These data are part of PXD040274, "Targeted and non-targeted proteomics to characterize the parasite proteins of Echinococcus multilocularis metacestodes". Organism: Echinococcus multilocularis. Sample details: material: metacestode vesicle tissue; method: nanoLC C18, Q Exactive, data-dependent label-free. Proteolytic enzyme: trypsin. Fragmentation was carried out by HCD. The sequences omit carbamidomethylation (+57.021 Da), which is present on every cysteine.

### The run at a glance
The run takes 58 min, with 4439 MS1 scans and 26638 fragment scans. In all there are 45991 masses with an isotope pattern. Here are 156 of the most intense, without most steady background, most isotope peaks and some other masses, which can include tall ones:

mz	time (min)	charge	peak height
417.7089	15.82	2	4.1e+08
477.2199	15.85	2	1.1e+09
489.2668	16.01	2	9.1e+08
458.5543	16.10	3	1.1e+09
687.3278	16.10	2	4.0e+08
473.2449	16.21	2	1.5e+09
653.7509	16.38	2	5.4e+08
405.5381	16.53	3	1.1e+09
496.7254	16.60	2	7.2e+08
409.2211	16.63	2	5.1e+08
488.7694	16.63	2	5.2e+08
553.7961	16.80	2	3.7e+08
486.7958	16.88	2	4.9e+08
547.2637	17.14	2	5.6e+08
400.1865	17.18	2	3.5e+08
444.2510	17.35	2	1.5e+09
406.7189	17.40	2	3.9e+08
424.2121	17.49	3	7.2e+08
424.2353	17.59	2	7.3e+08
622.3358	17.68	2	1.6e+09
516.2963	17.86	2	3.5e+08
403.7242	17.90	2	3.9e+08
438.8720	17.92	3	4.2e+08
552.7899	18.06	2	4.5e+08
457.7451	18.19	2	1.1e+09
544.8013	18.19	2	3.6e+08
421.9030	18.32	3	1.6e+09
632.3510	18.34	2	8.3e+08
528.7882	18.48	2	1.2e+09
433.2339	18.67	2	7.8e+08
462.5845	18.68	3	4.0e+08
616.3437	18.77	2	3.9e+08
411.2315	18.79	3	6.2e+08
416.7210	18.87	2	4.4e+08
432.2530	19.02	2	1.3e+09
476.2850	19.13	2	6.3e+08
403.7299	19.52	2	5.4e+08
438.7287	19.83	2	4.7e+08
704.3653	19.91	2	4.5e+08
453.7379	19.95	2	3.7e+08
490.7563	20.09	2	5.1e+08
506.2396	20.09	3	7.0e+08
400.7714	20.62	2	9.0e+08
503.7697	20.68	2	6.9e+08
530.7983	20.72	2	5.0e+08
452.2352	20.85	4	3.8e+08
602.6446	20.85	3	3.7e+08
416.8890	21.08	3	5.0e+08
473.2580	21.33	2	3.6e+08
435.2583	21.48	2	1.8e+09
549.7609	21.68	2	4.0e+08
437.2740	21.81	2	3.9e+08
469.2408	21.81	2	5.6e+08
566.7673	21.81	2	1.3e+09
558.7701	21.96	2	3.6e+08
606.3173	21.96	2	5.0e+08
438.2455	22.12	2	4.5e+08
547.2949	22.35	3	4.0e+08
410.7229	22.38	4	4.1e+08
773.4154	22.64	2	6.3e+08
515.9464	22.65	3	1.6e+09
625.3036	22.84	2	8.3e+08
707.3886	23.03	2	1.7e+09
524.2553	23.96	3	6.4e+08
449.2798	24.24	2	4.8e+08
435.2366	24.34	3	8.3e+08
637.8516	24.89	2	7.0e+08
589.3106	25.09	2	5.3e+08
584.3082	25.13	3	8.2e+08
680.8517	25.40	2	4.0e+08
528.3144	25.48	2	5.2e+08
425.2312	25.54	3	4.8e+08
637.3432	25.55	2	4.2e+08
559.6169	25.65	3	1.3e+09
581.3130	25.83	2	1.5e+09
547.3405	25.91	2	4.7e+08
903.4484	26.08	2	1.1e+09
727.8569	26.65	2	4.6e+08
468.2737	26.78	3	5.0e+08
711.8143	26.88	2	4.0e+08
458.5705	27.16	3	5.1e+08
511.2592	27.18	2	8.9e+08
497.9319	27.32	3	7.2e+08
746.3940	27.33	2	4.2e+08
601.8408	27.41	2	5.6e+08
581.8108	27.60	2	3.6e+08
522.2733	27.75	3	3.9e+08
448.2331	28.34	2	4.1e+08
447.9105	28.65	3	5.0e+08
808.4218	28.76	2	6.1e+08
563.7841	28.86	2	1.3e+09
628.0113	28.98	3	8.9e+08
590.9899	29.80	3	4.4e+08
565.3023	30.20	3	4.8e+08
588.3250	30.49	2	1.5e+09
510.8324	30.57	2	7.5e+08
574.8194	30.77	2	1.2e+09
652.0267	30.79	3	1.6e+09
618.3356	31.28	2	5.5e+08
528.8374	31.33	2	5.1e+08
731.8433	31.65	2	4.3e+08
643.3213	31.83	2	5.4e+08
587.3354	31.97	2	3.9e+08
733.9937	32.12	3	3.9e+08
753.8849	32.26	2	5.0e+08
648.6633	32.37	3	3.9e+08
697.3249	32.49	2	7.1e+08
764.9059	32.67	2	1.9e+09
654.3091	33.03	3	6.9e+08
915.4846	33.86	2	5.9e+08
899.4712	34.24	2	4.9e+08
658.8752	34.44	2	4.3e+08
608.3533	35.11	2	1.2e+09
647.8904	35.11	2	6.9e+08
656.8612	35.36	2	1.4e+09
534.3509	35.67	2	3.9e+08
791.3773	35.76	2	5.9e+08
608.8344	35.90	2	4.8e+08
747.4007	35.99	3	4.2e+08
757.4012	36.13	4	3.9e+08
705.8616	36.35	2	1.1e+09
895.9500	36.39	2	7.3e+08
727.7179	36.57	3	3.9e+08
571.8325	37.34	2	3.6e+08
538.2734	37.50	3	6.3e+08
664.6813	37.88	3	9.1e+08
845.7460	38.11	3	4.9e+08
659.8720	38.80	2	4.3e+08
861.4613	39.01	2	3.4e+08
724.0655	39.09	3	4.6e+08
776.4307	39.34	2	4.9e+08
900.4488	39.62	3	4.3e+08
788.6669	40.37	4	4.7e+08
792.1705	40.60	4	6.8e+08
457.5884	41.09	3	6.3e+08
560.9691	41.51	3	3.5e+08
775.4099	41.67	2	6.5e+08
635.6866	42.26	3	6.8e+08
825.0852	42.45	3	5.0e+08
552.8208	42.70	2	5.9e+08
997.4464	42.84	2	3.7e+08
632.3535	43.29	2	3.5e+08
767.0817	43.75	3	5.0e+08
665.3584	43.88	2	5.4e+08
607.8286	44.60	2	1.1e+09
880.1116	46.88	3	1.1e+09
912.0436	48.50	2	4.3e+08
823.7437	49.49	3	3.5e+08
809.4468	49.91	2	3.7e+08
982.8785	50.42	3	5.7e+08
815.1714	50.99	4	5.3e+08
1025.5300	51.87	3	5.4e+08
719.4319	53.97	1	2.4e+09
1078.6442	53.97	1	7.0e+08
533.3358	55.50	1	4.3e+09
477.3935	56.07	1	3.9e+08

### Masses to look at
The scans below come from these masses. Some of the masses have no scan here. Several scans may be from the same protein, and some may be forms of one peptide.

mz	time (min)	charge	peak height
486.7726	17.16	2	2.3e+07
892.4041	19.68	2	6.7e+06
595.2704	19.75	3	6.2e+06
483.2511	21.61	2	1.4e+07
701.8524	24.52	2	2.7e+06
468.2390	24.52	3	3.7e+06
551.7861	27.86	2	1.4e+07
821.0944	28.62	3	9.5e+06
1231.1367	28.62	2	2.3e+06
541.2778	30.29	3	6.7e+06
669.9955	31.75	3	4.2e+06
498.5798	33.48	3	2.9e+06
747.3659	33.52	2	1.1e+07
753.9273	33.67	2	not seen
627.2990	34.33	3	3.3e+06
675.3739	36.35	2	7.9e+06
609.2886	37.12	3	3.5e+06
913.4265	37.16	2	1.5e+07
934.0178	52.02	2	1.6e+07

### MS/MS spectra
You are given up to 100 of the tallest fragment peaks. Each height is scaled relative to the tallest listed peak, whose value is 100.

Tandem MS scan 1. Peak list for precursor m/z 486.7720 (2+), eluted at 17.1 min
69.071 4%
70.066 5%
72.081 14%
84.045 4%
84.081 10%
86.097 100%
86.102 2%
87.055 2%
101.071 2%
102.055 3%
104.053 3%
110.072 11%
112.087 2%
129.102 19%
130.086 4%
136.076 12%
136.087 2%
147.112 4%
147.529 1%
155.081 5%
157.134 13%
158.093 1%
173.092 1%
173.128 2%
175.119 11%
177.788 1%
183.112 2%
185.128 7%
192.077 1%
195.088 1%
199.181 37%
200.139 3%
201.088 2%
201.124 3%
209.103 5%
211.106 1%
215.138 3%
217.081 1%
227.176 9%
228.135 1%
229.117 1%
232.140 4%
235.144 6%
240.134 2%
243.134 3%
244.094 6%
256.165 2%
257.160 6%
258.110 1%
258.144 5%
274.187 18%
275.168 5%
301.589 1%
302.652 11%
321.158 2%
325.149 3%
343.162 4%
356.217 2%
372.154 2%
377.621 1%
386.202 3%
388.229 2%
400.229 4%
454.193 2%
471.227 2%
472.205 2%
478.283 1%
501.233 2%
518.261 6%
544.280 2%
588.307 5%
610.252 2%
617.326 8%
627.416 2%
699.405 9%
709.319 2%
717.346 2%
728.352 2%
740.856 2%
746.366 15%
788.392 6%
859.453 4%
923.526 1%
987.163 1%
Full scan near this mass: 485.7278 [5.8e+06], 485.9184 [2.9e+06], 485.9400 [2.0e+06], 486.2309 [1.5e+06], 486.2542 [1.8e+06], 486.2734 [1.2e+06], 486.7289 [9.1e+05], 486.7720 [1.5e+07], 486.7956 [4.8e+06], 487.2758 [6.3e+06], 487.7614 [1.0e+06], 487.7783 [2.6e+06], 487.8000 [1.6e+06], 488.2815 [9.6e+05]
Peptide candidates:
* IIEVNEQK (99%)
From: Ras-related protein Rab-14 (EmuJ_000449500, A0A068Y4P5)
Assigned peaks: y1 = 147.112; y2 = 275.168; y4 = 518.261; y5 = 617.326; y6 = 746.366; y7 = 859.453; b2 = 227.176; b3 = 356.217; y1-H2O = 129.102; y1-NH3 = 130.086; y2-H2O = 257.160; y2-NH3 = 258.144; y3-H2O = 386.202; y4-NH3 = 501.233; y6-H2O = 728.352; a2 = 199.181; int. EV-CO = 201.124; int. EV-H2O = 211.106; int. IE-CO = 215.138; int. EV = 229.117; int. IE = 243.134; int. NE = 244.094; int. EQ = 258.110; int. EVN-H2O = 325.149; int. EVN = 343.162; int. NEQ = 372.154; int. EVNE = 472.205; immonium V = 72.081; immonium E-H2O = 84.045; immonium K-NH3 = 84.081; immonium L/I = 86.097; immonium N = 87.055; immonium Q = 101.071; immonium E = 102.055

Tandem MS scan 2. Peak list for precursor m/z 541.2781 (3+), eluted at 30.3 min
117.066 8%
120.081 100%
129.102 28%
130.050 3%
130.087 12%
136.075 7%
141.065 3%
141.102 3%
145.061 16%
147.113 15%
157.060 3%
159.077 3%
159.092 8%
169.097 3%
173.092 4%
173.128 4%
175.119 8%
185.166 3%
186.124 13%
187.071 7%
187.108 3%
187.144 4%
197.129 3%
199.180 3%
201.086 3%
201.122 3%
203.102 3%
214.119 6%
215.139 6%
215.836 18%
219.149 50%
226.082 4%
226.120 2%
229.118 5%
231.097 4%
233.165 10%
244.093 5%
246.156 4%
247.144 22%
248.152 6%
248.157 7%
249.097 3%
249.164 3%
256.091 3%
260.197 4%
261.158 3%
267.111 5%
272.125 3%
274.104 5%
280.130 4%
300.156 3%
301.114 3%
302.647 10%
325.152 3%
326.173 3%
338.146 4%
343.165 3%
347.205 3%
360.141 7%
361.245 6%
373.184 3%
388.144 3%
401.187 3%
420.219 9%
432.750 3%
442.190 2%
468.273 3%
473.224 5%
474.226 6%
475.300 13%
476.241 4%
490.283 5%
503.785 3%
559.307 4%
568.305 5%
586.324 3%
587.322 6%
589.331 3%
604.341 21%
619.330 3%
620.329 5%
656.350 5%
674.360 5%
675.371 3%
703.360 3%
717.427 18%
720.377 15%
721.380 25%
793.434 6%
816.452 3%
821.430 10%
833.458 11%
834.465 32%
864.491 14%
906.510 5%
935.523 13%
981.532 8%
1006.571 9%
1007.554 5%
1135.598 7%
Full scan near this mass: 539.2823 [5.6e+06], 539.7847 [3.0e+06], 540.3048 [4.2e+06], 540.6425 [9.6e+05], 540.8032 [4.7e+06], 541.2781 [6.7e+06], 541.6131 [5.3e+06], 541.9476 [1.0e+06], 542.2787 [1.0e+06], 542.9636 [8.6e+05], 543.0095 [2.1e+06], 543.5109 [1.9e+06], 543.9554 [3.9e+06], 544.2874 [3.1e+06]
Peptide candidates:
* SGENVEAAFLETARK (99%)
From: Ras-related protein Rab-14 (EmuJ_000449500, A0A068Y4P5)
Assigned peaks: y1 = 147.113; y4 = 475.300; y5 = 604.341; y6 = 717.427; y7 = 864.491; y7^2+ = 432.750; y8 = 935.523; y8^2+ = 468.273; y9 = 1006.571; y9^2+ = 503.785; y10 = 1135.598; y10^2+ = 568.305; b2 = 145.061; b3 = 274.104; b4 = 388.144; y1-H2O = 129.102; y1-NH3 = 130.087; y5-H2O = 586.324; y5-NH3 = 587.322; y10-H2O^2+ = 559.307; b3-H2O = 256.091; a2 = 117.066; int. EAA = 272.125; int. VEA = 300.156; int. GEN = 301.114; immonium F = 120.081
Probably co-isolated: VFITEELTK (2+, m/z 540.30): b2 = 247.144; y3 = 361.245; y5 = 619.330; y6 = 720.377; y7 = 833.458

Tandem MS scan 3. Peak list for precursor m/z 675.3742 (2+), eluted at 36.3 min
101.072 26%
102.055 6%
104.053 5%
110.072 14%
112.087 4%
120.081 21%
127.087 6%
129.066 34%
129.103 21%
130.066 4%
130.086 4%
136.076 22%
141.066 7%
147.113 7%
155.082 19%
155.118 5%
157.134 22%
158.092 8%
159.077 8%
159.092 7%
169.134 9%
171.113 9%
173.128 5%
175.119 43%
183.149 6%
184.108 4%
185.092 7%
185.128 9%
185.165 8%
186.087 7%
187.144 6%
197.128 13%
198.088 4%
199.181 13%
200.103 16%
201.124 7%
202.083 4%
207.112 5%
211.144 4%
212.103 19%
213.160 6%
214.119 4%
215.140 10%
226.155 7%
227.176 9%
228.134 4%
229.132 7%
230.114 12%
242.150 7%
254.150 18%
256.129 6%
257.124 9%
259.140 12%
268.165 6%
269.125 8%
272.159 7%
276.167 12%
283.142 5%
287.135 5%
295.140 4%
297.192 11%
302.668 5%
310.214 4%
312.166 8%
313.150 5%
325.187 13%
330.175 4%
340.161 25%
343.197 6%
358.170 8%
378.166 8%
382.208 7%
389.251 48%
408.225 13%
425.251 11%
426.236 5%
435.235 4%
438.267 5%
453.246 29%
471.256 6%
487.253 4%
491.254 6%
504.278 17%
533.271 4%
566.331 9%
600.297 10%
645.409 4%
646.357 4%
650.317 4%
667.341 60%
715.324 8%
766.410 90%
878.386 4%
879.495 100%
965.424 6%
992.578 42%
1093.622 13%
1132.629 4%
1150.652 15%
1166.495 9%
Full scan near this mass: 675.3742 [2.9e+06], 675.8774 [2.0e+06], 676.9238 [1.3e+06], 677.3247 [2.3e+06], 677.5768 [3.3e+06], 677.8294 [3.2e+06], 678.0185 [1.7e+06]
Peptide candidates:
* GAAGTLLVYDITR (99%)
From: Ras-related protein Rab-14 (EmuJ_000449500, A0A068Y4P5)
Assigned peaks: y1 = 175.119; y2 = 276.167; y3 = 389.251; y4 = 504.278; y5 = 667.341; y6 = 766.410; y7 = 879.495; y8 = 992.578; y9 = 1093.622; y10 = 1150.652; b2 = 129.066; b3 = 200.103; b4 = 257.124; b5 = 358.170; b6 = 471.256; y1-NH3 = 158.092; y2-NH3 = 259.140; y4-NH3 = 487.253; y5-NH3 = 650.317; y10-H2O = 1132.629; b5-H2O = 340.161; b6-H2O = 453.246; b7-H2O = 566.331; a2 = 101.072; a5 = 330.175; int. GT-H2O = 141.066; int. GT = 159.077; int. LV-CO = 185.165; int. TL-CO = 187.144; int. TL-H2O = 197.128; int. LL-CO = 199.181; int. AGT-H2O = 212.103; int. LV = 213.160; int. TL = 215.140; int. LL = 227.176; int. AGT = 230.114; int. AGTL = 343.197; int. VYD = 378.166; int. LVYD = 491.254; immonium R-NH3 = 112.087; immonium Y = 136.076
Probably co-isolated: ALSNSYDFFMR (2+, m/z 675.81): b2 = 185.128; b3 = 272.159; y4 = 600.297; y5 = 715.324; y6 = 878.386; y7 = 965.424; y9 = 1166.495

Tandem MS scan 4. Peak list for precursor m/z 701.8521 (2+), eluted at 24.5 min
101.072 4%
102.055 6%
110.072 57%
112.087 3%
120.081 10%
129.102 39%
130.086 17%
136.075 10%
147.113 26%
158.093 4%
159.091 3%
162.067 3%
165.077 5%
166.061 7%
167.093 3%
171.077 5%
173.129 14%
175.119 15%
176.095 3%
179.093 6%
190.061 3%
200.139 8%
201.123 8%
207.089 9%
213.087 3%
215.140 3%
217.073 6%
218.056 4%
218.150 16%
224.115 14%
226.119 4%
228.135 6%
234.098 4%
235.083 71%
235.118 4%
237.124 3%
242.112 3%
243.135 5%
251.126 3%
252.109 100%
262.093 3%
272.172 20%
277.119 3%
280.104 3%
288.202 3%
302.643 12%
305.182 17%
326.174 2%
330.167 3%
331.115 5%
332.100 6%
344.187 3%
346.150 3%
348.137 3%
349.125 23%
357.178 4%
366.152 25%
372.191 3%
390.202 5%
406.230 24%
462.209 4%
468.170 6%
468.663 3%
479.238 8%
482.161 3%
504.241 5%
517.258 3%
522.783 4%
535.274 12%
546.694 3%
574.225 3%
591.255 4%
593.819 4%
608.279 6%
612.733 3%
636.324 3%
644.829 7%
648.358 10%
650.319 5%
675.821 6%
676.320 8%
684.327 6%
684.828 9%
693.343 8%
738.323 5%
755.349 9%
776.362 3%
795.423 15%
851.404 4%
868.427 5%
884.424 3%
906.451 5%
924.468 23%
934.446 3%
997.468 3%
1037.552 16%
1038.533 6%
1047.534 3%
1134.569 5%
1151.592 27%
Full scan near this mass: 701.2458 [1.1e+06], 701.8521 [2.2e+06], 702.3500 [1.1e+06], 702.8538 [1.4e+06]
Peptide candidates:
* NHNIEFLETSAK (99%)
From: a variant or close relative of Ras-related protein Rab-14 (EmuJ_000449500, A0A068Y4P5)
Assigned peaks: y1 = 147.113; y2 = 218.150; y3 = 305.182; y4 = 406.230; y5 = 535.274; y6 = 648.358; y7 = 795.423; y8 = 924.468; y9 = 1037.552; y10 = 1151.592; y11^2+ = 644.829; b2 = 252.109; b3 = 366.152; b4 = 479.238; b5 = 608.279; b6 = 755.349; b7 = 868.427; b8 = 997.468; y1-H2O = 129.102; y1-NH3 = 130.086; y2-H2O = 200.139; y2-NH3 = 201.123; y5-H2O = 517.258; y8-H2O = 906.451; y10-NH3 = 1134.569; y11-NH3^2+ = 636.324; b2-H2O = 234.098; b2-NH3 = 235.083; b3-H2O = 348.137; b3-NH3 = 349.125; b4-NH3 = 462.209; b5-NH3 = 591.255; b6-NH3 = 738.323; b7-NH3 = 851.404; a2 = 224.115; p-NH3^2+ = 693.343; int. IE-CO = 215.140; int. NI = 228.135; int. IE = 243.135; int. EF = 277.119; int. NIE = 357.178; int. IEF-H2O = 372.191; int. IEF = 390.202; immonium E = 102.055; immonium H = 110.072; immonium F = 120.081

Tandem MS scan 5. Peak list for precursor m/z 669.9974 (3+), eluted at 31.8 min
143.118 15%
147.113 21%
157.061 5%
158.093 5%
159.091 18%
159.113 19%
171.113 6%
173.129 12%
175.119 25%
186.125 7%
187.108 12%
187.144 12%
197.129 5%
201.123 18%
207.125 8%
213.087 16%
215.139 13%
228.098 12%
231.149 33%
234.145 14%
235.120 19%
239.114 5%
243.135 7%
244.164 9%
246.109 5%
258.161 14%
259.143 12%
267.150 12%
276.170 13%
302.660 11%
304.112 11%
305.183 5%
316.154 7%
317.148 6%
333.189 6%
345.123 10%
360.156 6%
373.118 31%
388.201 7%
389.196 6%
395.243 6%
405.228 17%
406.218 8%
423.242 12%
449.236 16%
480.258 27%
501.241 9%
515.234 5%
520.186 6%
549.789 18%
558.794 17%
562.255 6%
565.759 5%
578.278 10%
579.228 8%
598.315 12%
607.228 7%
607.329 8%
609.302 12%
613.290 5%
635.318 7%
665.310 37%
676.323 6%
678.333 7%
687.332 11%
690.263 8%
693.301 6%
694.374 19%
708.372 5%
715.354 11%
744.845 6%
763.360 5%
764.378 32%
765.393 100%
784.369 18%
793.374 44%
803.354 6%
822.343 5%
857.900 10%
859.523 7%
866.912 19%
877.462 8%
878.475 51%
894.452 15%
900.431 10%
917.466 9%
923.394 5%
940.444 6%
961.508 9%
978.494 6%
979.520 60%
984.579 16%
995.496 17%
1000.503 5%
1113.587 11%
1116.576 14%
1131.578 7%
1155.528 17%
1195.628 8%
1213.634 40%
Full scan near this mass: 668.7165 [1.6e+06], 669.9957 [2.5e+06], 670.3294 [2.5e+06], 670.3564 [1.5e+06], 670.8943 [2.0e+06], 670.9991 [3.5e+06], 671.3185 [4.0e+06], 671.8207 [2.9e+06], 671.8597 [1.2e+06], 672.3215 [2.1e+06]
Peptide candidates:
* KFFPDCPHTIGVEFGTR (99%)
From: Ras-related protein Rab-14 (EmuJ_000449500, A0A068Y4P5)
Assigned peaks: y1 = 175.119; y3 = 333.189; y4 = 480.258; y5 = 609.302; y6 = 708.372; y7 = 765.393; y8 = 878.475; y9 = 979.520; y10 = 1116.576; y10^2+ = 558.794; y11 = 1213.634; y11^2+ = 607.329; y12^2+ = 687.332; y13^2+ = 744.845; y14^2+ = 793.374; y16^2+ = 940.444; b2 = 276.170; b3 = 423.242; b5 = 635.318; b8^2+ = 515.234; b9^2+ = 565.759; b15^2+ = 866.912; y1-NH3 = 158.093; y9-H2O = 961.508; y10-H2O^2+ = 549.789; y11-H2O = 1195.628; y11-H2O^2+ = 598.315; y12-H2O^2+ = 678.333; y14-H2O^2+ = 784.369; b2-H2O = 258.161; b2-NH3 = 259.143; b3-H2O = 405.228; b3-NH3 = 406.218; b10-H2O^2+ = 613.290; b15-H2O^2+ = 857.900; a3 = 395.243; int. IG-CO = 143.118; int. IG = 171.113; int. TI-CO = 187.144; int. TI-H2O = 197.129; int. PH-CO = 207.125; int. PD = 213.087; int. TI = 215.139; int. PH = 235.120; int. HT = 239.114; int. FPD = 360.156; int. PDC = 373.118; int. FPDC = 520.186; int. PDCPH = 607.228
Probably co-isolated: LSDSSGKLELTIVSEGSASK (3+, m/z 670.02): y1 = 147.113; b2 = 201.123; y2 = 234.145; y3 = 305.183; y5 = 449.236; y6 = 578.278; y7 = 665.310; y8 = 764.378; y9 = 877.462

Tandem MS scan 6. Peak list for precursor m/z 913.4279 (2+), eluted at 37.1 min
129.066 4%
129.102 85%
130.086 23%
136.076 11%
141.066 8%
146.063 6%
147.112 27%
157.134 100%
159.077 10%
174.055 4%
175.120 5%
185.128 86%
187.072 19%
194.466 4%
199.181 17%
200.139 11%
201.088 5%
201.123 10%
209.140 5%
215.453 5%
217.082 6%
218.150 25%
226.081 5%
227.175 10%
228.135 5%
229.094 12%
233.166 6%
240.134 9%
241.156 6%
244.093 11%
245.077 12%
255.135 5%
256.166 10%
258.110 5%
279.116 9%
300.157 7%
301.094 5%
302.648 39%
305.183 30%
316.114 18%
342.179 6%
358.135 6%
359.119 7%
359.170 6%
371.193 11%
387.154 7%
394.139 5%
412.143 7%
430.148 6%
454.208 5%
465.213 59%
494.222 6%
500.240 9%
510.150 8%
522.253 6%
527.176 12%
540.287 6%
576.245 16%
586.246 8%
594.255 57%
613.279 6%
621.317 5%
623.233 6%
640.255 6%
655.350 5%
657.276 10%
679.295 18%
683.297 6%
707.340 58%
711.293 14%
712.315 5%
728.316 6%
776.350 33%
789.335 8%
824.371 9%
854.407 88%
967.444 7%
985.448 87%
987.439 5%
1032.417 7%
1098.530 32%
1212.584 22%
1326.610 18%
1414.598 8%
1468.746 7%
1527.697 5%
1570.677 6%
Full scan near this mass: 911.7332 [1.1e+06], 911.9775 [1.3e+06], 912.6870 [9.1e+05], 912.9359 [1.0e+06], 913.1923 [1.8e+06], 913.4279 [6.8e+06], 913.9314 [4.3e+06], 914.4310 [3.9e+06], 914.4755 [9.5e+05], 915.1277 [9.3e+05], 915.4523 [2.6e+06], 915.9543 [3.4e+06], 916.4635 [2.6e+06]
Peptide candidates:
* ALADENNLMFLECSAK (99%)
From: Ras-related protein Rab-14 (EmuJ_000449500, A0A068Y4P5)
Assigned peaks: y1 = 147.112; y2 = 218.150; y3 = 305.183; y4 = 465.213; y5 = 594.255; y6 = 707.340; y7 = 854.407; y8 = 985.448; y9 = 1098.530; y10 = 1212.584; y11 = 1326.610; y13 = 1570.677; b2 = 185.128; b3 = 256.166; b4 = 371.193; b5 = 500.240; b7 = 728.316; y1-H2O = 129.102; y1-NH3 = 130.086; y2-H2O = 200.139; y2-NH3 = 201.123; y5-H2O = 576.245; y8-H2O = 967.444; b7-NH3 = 711.293; b8-NH3 = 824.371; a2 = 157.134; int. SA-H2O = 141.066; int. SA = 159.077; int. AD = 187.072; int. DE-CO = 217.082; int. EN-H2O = 226.081; int. NL = 228.135; int. NN = 229.094; int. EN = 244.093; int. DE = 245.077; int. MF = 279.116; int. LAD = 300.157; int. ADE = 316.114; int. NNL = 342.179; int. ENN = 358.135; int. DEN = 359.119

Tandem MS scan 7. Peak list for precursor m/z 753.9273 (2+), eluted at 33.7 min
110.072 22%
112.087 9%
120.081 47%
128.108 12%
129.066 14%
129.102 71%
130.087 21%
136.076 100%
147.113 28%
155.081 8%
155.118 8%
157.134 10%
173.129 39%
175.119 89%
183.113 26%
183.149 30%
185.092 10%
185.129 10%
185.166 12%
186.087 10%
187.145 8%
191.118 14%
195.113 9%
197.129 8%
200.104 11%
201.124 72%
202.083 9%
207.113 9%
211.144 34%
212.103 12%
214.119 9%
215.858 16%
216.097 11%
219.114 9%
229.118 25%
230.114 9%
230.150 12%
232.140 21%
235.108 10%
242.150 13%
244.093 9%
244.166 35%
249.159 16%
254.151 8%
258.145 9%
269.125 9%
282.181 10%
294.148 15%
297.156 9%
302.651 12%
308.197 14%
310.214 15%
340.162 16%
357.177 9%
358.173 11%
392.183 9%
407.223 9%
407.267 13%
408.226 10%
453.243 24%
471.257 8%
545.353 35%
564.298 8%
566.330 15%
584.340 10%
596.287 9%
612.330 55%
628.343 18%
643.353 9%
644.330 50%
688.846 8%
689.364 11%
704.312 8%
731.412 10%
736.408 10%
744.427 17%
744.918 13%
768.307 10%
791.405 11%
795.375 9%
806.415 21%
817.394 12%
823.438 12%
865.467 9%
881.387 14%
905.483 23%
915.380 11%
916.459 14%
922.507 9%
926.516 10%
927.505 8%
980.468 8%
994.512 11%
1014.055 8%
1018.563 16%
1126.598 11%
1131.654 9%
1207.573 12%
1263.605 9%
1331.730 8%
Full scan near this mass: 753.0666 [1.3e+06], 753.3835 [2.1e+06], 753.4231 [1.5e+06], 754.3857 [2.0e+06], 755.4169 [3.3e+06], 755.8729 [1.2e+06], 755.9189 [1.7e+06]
Peptide candidates:
* GAAGTLLVYDITRR at M+1 (99%)
From: Ras-related protein Rab-14 (EmuJ_000449500, A0A068Y4P5)
Assigned peaks: y1 = 175.119; y4 = 545.353; y6 = 823.438; y7 = 922.507; b2 = 129.066; b3 = 200.104; b5 = 358.173; b6 = 471.257; b7 = 584.340; b13 = 1331.730; y5-NH3 = 643.353; y6-NH3 = 806.415; y7-NH3 = 905.483; y8-NH3 = 1018.563; y9-NH3 = 1131.654; b5-H2O = 340.162; b6-H2O = 453.243; b7-H2O = 566.330; p-H2O^2+ = 744.427; p-NH3^2+ = 744.918; int. AGT-H2O = 212.103; int. AGT = 230.114; int. YDI = 392.183; immonium R-NH3 = 112.087; immonium Y = 136.076

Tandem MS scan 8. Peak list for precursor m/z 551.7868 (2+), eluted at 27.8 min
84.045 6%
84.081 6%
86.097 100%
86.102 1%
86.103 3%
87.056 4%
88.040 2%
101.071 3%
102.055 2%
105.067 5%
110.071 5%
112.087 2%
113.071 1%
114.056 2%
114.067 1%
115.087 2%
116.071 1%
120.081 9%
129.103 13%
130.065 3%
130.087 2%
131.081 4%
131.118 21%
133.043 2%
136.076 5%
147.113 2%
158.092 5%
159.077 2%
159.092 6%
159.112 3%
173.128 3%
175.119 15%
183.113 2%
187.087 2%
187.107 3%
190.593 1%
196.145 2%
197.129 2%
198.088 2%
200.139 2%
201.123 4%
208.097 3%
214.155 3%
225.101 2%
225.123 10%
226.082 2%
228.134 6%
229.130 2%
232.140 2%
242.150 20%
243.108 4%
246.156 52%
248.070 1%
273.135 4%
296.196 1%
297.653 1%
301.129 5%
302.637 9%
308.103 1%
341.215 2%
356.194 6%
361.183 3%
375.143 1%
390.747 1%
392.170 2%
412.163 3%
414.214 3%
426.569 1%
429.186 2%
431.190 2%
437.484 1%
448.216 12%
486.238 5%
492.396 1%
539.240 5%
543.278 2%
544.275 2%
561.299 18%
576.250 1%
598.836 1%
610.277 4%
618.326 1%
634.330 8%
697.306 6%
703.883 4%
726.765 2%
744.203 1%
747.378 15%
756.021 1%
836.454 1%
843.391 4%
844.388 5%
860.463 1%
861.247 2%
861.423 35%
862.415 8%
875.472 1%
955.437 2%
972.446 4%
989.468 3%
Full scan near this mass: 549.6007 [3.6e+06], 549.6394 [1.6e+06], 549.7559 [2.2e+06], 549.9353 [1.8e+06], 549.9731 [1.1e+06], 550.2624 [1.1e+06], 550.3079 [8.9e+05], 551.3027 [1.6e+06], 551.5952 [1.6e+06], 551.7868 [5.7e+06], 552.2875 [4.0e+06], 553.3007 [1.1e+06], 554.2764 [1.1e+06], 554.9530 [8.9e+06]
Peptide candidates:
* IQNWLSDAR (99%)
From: Ras-related protein Rab-14 (EmuJ_000449500, A0A068Y4P5)
Assigned peaks: y1 = 175.119; y2 = 246.156; y3 = 361.183; y4 = 448.216; y5 = 561.299; y6 = 747.378; y7 = 861.423; b2 = 242.150; b3 = 356.194; y1-NH3 = 158.092; y2-NH3 = 229.130; y4-NH3 = 431.190; y5-NH3 = 544.275; y7-NH3 = 844.388; y8-NH3 = 972.446; y8-H2O^2+ = 486.238; b2-NH3 = 225.123; a2 = 214.155; p-NH3^2+ = 543.278; int. LS-CO = 173.128; int. LS-H2O = 183.113; int. LS = 201.123; int. QN = 243.108; int. NW-CO = 273.135; int. NW = 301.129; int. NWL = 414.214; int. QNW = 429.186; immonium Q-NH3 = 84.045; immonium L/I = 86.097; immonium N = 87.056; immonium D = 88.040; immonium Q = 101.071; immonium R-NH3 = 112.087; immonium W = 159.092

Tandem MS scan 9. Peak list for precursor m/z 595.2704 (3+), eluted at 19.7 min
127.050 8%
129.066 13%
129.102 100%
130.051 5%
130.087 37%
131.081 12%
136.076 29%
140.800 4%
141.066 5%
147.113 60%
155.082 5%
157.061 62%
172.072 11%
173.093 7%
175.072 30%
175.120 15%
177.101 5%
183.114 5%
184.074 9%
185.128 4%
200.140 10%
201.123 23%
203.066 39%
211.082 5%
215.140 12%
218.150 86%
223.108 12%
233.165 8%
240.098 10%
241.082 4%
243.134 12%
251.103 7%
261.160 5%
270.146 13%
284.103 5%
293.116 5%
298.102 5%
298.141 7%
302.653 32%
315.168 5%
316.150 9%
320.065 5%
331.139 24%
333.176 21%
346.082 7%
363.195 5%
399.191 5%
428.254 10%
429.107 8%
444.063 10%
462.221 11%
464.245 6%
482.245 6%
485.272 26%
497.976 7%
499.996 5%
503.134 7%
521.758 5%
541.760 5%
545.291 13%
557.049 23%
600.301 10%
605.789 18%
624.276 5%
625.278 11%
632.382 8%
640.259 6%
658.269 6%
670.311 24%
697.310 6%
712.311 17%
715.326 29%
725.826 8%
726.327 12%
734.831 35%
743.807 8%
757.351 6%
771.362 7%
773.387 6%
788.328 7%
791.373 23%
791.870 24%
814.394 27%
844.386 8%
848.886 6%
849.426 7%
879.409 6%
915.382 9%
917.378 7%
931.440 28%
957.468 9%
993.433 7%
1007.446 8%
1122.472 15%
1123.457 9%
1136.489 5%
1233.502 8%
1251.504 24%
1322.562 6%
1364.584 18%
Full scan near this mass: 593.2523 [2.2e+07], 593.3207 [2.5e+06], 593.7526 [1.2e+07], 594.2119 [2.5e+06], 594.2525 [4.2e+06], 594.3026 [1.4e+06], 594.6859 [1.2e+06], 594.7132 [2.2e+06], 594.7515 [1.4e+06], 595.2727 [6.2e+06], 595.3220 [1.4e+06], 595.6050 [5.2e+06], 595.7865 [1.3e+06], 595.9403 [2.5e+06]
Peptide candidates:
* SDLEEQRDVSYEDAK (99%)
From: Ras-related protein Rab-14 (EmuJ_000449500, A0A068Y4P5)
Assigned peaks: y1 = 147.113; y2 = 218.150; y3 = 333.176; y4 = 462.221; y5 = 625.278; y6 = 712.311; y9^2+ = 541.760; y10^2+ = 605.789; y11^2+ = 670.311; y12^2+ = 734.831; y13^2+ = 791.373; y14^2+ = 848.886; b2 = 203.066; b3 = 316.150; y1-H2O = 129.102; y1-NH3 = 130.087; y2-H2O = 200.140; y2-NH3 = 201.123; y3-H2O = 315.168; y12-H2O^2+ = 725.826; b3-H2O = 298.141; a2 = 175.072; immonium Y = 136.076; y12-H2O^2+ M+1 = 726.327; y13^2+ M+1 = 791.870
Probably co-isolated: GNGFVDDGPPSK (2+, m/z 595.28): b2 = 172.072; y5 = 485.272; y6 = 600.301; y7 = 715.326; y8 = 814.394

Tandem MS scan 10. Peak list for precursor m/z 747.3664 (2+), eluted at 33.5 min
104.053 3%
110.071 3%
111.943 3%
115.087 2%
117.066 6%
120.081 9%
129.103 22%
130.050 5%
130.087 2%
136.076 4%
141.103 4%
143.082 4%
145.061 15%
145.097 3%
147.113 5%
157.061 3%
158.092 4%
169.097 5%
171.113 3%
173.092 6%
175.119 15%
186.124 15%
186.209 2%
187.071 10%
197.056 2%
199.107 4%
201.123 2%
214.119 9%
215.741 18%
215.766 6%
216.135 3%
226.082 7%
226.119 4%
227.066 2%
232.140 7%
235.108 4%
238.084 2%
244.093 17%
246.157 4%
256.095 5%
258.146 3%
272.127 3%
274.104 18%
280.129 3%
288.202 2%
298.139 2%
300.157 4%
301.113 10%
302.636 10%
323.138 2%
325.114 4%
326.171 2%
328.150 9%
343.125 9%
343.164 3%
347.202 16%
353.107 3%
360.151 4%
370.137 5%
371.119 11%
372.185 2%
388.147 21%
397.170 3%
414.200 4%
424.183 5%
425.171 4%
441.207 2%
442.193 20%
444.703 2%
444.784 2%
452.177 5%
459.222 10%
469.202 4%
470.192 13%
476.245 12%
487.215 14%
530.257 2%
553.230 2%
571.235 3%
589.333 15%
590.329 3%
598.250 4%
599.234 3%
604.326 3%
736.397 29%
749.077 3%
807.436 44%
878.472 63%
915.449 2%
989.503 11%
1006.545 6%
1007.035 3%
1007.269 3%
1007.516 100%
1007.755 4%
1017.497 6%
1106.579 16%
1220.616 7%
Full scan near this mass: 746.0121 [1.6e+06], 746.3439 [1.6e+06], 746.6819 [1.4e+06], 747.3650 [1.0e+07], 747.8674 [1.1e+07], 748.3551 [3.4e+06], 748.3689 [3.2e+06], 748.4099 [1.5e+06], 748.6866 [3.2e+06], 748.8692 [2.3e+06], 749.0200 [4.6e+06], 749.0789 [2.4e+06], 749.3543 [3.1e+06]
Relative to scan 2, the neutral mass is about 128.09 Da lighter. The peaks in common include that scan's b2, b3 and b4. Moved by the same mass: that scan's y4 to 347.202 (y3 here), y5 to 476.245 (y4 here), y6 to 589.333 (y5 here), y7 to 736.397 (y6 here), y8 to 807.436 (y7 here).
Peptide candidates:
* SGENVEAAFLETAR (99%)
From: Ras-related protein Rab-14 (EmuJ_000449500, A0A068Y4P5)
Assigned peaks: y1 = 175.119; y2 = 246.157; y3 = 347.202; y4 = 476.245; y5 = 589.333; y6 = 736.397; y7 = 807.436; y8 = 878.472; y9 = 1007.516; y10 = 1106.579; y11 = 1220.616; b2 = 145.061; b3 = 274.104; b4 = 388.147; b5 = 487.215; y1-NH3 = 158.092; y4-NH3 = 459.222; y9-H2O = 989.503; b3-H2O = 256.095; b4-H2O = 370.137; b4-NH3 = 371.119; b5-H2O = 469.202; b5-NH3 = 470.192; b6-H2O = 598.250; b6-NH3 = 599.234; a2 = 117.066; a4 = 360.151; int. AA-CO = 115.087; int. AA = 143.082; int. TA-CO = 145.097; int. TA = 173.092; int. NV-CO = 186.124; int. GE = 187.071; int. NV = 214.119; int. EN-H2O = 226.082; int. EN = 244.093; int. EAA = 272.127; int. VEA = 300.157; int. GEN = 301.113; int. ENV = 343.164; int. NVEA = 414.200; immonium F = 120.081

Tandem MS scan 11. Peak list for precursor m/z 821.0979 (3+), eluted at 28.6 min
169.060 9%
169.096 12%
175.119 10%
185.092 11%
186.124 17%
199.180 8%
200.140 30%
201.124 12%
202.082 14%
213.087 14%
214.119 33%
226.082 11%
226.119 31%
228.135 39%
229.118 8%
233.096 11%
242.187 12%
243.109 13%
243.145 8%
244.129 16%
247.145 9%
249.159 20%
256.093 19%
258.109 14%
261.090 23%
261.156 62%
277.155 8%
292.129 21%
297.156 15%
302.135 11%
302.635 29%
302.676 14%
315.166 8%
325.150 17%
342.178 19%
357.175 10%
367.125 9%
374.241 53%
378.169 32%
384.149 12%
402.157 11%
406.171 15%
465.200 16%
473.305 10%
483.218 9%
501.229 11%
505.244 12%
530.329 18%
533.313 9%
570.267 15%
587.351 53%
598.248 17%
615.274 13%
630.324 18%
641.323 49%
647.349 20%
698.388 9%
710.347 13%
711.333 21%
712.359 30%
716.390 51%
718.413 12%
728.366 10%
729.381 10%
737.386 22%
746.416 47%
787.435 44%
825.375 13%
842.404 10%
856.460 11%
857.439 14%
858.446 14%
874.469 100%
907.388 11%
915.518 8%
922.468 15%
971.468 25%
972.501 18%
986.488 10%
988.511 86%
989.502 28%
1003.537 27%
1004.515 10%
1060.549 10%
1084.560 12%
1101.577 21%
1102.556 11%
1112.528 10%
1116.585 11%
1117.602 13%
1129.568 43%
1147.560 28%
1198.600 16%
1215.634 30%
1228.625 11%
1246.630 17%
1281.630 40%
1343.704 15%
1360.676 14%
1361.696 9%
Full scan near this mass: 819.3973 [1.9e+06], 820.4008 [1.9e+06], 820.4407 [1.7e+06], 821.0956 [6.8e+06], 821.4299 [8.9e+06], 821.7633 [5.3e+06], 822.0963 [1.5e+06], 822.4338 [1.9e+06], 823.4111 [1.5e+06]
Peptide candidates:
* KIYQNVQEGSVNLNSAEGGVLNK (99%)
From: Ras-related protein Rab-14 (EmuJ_000449500, A0A068Y4P5)
Assigned peaks: y2 = 261.156; y3 = 374.241; y4 = 473.305; y5 = 530.329; y6 = 587.351; y7 = 716.390; y8 = 787.435; y10 = 988.511; y11 = 1101.577; y12 = 1215.634; y17^2+ = 858.446; b2 = 242.187; b4 = 533.313; b5 = 647.349; b6 = 746.416; b7 = 874.469; b8 = 1003.537; b9 = 1060.549; b10 = 1147.560; b11 = 1246.630; b12 = 1360.676; b13^2+ = 737.386; y2-H2O = 243.145; y2-NH3 = 244.129; y7-H2O = 698.388; y10-NH3 = 971.468; y11-NH3 = 1084.560; y12-NH3 = 1198.600; b5-NH3 = 630.324; b6-NH3 = 729.381; b7-H2O = 856.460; b7-NH3 = 857.439; b8-NH3 = 986.488; b10-H2O = 1129.568; b11-H2O = 1228.625; int. NV-CO = 186.124; int. VQ-CO = 200.140; int. NS = 202.082; int. NV = 214.119; int. VQ = 228.135; int. QN = 243.109; int. IY-CO = 249.159; int. QE = 258.109; int. IY = 277.155; int. YQ = 292.129; int. LNS-H2O = 297.156; int. LNS = 315.166; int. QNV = 342.178; int. VQE = 357.175; int. YQN = 406.171; int. YQNV = 505.244

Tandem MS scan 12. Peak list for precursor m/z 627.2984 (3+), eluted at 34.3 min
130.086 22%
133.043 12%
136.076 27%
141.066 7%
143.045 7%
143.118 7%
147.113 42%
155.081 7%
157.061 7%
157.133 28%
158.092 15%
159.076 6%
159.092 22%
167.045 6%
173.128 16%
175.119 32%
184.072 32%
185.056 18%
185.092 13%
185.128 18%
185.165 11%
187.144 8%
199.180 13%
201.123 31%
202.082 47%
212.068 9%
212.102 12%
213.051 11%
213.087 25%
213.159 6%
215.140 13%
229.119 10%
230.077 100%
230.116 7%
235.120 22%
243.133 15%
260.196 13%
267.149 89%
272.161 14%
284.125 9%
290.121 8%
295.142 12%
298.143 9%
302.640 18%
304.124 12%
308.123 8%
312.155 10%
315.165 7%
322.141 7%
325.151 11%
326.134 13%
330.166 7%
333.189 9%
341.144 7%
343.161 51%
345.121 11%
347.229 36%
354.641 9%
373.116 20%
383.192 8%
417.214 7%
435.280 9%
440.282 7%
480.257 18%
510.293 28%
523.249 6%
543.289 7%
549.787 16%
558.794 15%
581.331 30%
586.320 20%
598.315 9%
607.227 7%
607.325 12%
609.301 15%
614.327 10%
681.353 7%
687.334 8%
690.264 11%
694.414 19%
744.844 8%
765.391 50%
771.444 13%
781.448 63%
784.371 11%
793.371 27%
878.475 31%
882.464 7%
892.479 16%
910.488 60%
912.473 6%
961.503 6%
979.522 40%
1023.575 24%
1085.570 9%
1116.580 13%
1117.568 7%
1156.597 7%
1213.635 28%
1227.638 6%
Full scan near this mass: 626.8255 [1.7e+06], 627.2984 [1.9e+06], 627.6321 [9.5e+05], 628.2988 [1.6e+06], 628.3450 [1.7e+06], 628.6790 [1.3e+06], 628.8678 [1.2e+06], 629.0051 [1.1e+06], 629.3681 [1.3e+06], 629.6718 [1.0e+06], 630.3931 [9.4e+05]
Compared with scan 5, this peptide measures about 128.10 Da lighter. Shared peaks include scan 5's y9, y10, y10^2+, y11, y11^2+, y12^2+, y13^2+ and y14^2+. Shifted by that mass: scan 5's b3 to 295.142 (b2 here).
Peptide candidates:
* FFPDCPHTIGVEFGTR (99%)
From: Ras-related protein Rab-14 (EmuJ_000449500, A0A068Y4P5)
Assigned peaks: y1 = 175.119; y3 = 333.189; y4 = 480.257; y5 = 609.301; y7 = 765.391; y8 = 878.475; y9 = 979.522; y10 = 1116.580; y10^2+ = 558.794; y11 = 1213.635; y11^2+ = 607.325; y12^2+ = 687.334; y13^2+ = 744.844; y14^2+ = 793.371; b2 = 295.142; y1-NH3 = 158.092; y9-H2O = 961.503; y10-H2O^2+ = 549.787; y11-H2O^2+ = 598.315; y14-H2O^2+ = 784.371; a2 = 267.149; int. TIG = 272.161; int. PDC = 373.116; int. PDCPH = 607.227; immonium C(cam) = 133.043
Probably co-isolated: NDLESLAYSIK (2+, m/z 626.83): y1 = 147.113; b2 = 230.077; y2 = 260.196; b3 = 343.161; y3 = 347.229; y4 = 510.293; y5 = 581.331; y6 = 694.414; y7 = 781.448; y8 = 910.488; y9 = 1023.575

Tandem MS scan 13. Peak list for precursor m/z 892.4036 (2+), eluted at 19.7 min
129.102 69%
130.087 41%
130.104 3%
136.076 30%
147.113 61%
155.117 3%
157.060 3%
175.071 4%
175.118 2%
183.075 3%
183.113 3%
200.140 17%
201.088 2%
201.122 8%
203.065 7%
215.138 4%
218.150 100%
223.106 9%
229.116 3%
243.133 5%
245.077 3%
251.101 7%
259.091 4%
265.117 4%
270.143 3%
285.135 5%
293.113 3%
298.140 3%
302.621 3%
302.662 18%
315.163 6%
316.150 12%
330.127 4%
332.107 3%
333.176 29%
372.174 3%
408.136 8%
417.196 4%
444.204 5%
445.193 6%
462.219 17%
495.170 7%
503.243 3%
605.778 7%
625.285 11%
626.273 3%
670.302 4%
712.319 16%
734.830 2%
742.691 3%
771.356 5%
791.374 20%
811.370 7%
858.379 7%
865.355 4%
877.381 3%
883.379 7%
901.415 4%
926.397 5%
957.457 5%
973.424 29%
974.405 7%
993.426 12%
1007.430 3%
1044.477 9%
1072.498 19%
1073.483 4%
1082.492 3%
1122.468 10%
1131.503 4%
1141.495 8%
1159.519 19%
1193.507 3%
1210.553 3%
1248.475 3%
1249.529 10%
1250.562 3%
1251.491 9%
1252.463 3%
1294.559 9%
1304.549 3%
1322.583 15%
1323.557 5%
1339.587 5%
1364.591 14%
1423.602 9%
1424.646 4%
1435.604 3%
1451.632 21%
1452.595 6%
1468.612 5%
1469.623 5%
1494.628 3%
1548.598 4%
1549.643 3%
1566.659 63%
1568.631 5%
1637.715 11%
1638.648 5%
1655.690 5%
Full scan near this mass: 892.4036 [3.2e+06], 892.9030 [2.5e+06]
Same neutral mass as scan 9, at another charge and at about the same time. Recurring here: scan 9's y3, y4, y5, y6, y10^2+, y11^2+, y12^2+ and y13^2+.
Peptide candidates:
* SDLEEQRDVSYEDAK (99%)
From: Ras-related protein Rab-14 (EmuJ_000449500, A0A068Y4P5)
Assigned peaks: y1 = 147.113; y2 = 218.150; y3 = 333.176; y4 = 462.219; y5 = 625.285; y6 = 712.319; y7 = 811.370; y8 = 926.397; y9 = 1082.492; y10 = 1210.553; y10^2+ = 605.778; y11 = 1339.587; y11^2+ = 670.302; y12^2+ = 734.830; y13^2+ = 791.374; b2 = 203.065; b3 = 316.150; b4 = 445.193; b7 = 858.379; b8 = 973.424; b9 = 1072.498; b10 = 1159.519; b11 = 1322.583; b12 = 1451.632; b13 = 1566.659; b14 = 1637.715; y1-H2O = 129.102; y1-NH3 = 130.087; y2-H2O = 200.140; y2-NH3 = 201.122; y3-H2O = 315.163; y4-H2O = 444.204; b3-H2O = 298.140; b10-H2O = 1141.495; b13-NH3 = 1549.643; a2 = 175.071; a4 = 417.196; int. LE-CO = 215.138; int. SY-CO = 223.106; int. DL = 229.116; int. LE = 243.133; int. ED = 245.077; int. SY = 251.101; int. EE = 259.091; int. YE-CO = 265.117; int. YE = 293.113; int. LEE = 372.174; int. YED = 408.136; int. SYED = 495.170; immonium Y = 136.076; y1-H2O M+1 = 130.104

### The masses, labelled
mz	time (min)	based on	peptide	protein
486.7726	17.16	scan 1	IIEVNEQK	Ras-related protein Rab-14 (A0A068Y4P5)
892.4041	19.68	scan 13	SDLEEQRDVSYEDAK	Ras-related protein Rab-14 (A0A068Y4P5)
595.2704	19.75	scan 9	SDLEEQRDVSYEDAK	Ras-related protein Rab-14 (A0A068Y4P5)
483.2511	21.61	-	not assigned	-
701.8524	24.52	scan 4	NHNIEFLETSAK	a variant or close relative of Ras-related protein Rab-14 (A0A068Y4P5)
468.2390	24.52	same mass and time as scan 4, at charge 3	NHNIEFLETSAK	a variant or close relative of Ras-related protein Rab-14 (A0A068Y4P5)
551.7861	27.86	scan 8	IQNWLSDAR	Ras-related protein Rab-14 (A0A068Y4P5)
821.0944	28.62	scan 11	KIYQNVQEGSVNLNSAEGGVLNK	Ras-related protein Rab-14 (A0A068Y4P5)
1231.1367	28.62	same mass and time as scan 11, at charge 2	KIYQNVQEGSVNLNSAEGGVLNK	Ras-related protein Rab-14 (A0A068Y4P5)
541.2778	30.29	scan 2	SGENVEAAFLETARK	Ras-related protein Rab-14 (A0A068Y4P5)
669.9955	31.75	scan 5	KFFPDCPHTIGVEFGTR	Ras-related protein Rab-14 (A0A068Y4P5)
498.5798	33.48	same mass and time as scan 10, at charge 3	SGENVEAAFLETAR	Ras-related protein Rab-14 (A0A068Y4P5)
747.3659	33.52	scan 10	SGENVEAAFLETAR	Ras-related protein Rab-14 (A0A068Y4P5)
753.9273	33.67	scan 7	GAAGTLLVYDITRR at M+1	Ras-related protein Rab-14 (A0A068Y4P5)
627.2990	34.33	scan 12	FFPDCPHTIGVEFGTR	Ras-related protein Rab-14 (A0A068Y4P5)
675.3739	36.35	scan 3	GAAGTLLVYDITR	Ras-related protein Rab-14 (A0A068Y4P5)
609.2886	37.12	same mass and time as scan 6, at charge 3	ALADENNLMFLECSAK	Ras-related protein Rab-14 (A0A068Y4P5)
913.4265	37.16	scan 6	ALADENNLMFLECSAK	Ras-related protein Rab-14 (A0A068Y4P5)
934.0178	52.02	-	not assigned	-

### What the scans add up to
- Scans 1, 2, 3, 4, 5, 6, 7, 8, 9, 10, 11, 12 and 13: 12 peptides of Ras-related protein Rab-14 (EmuJ_000449500, A0A068Y4P5) or of its close relatives.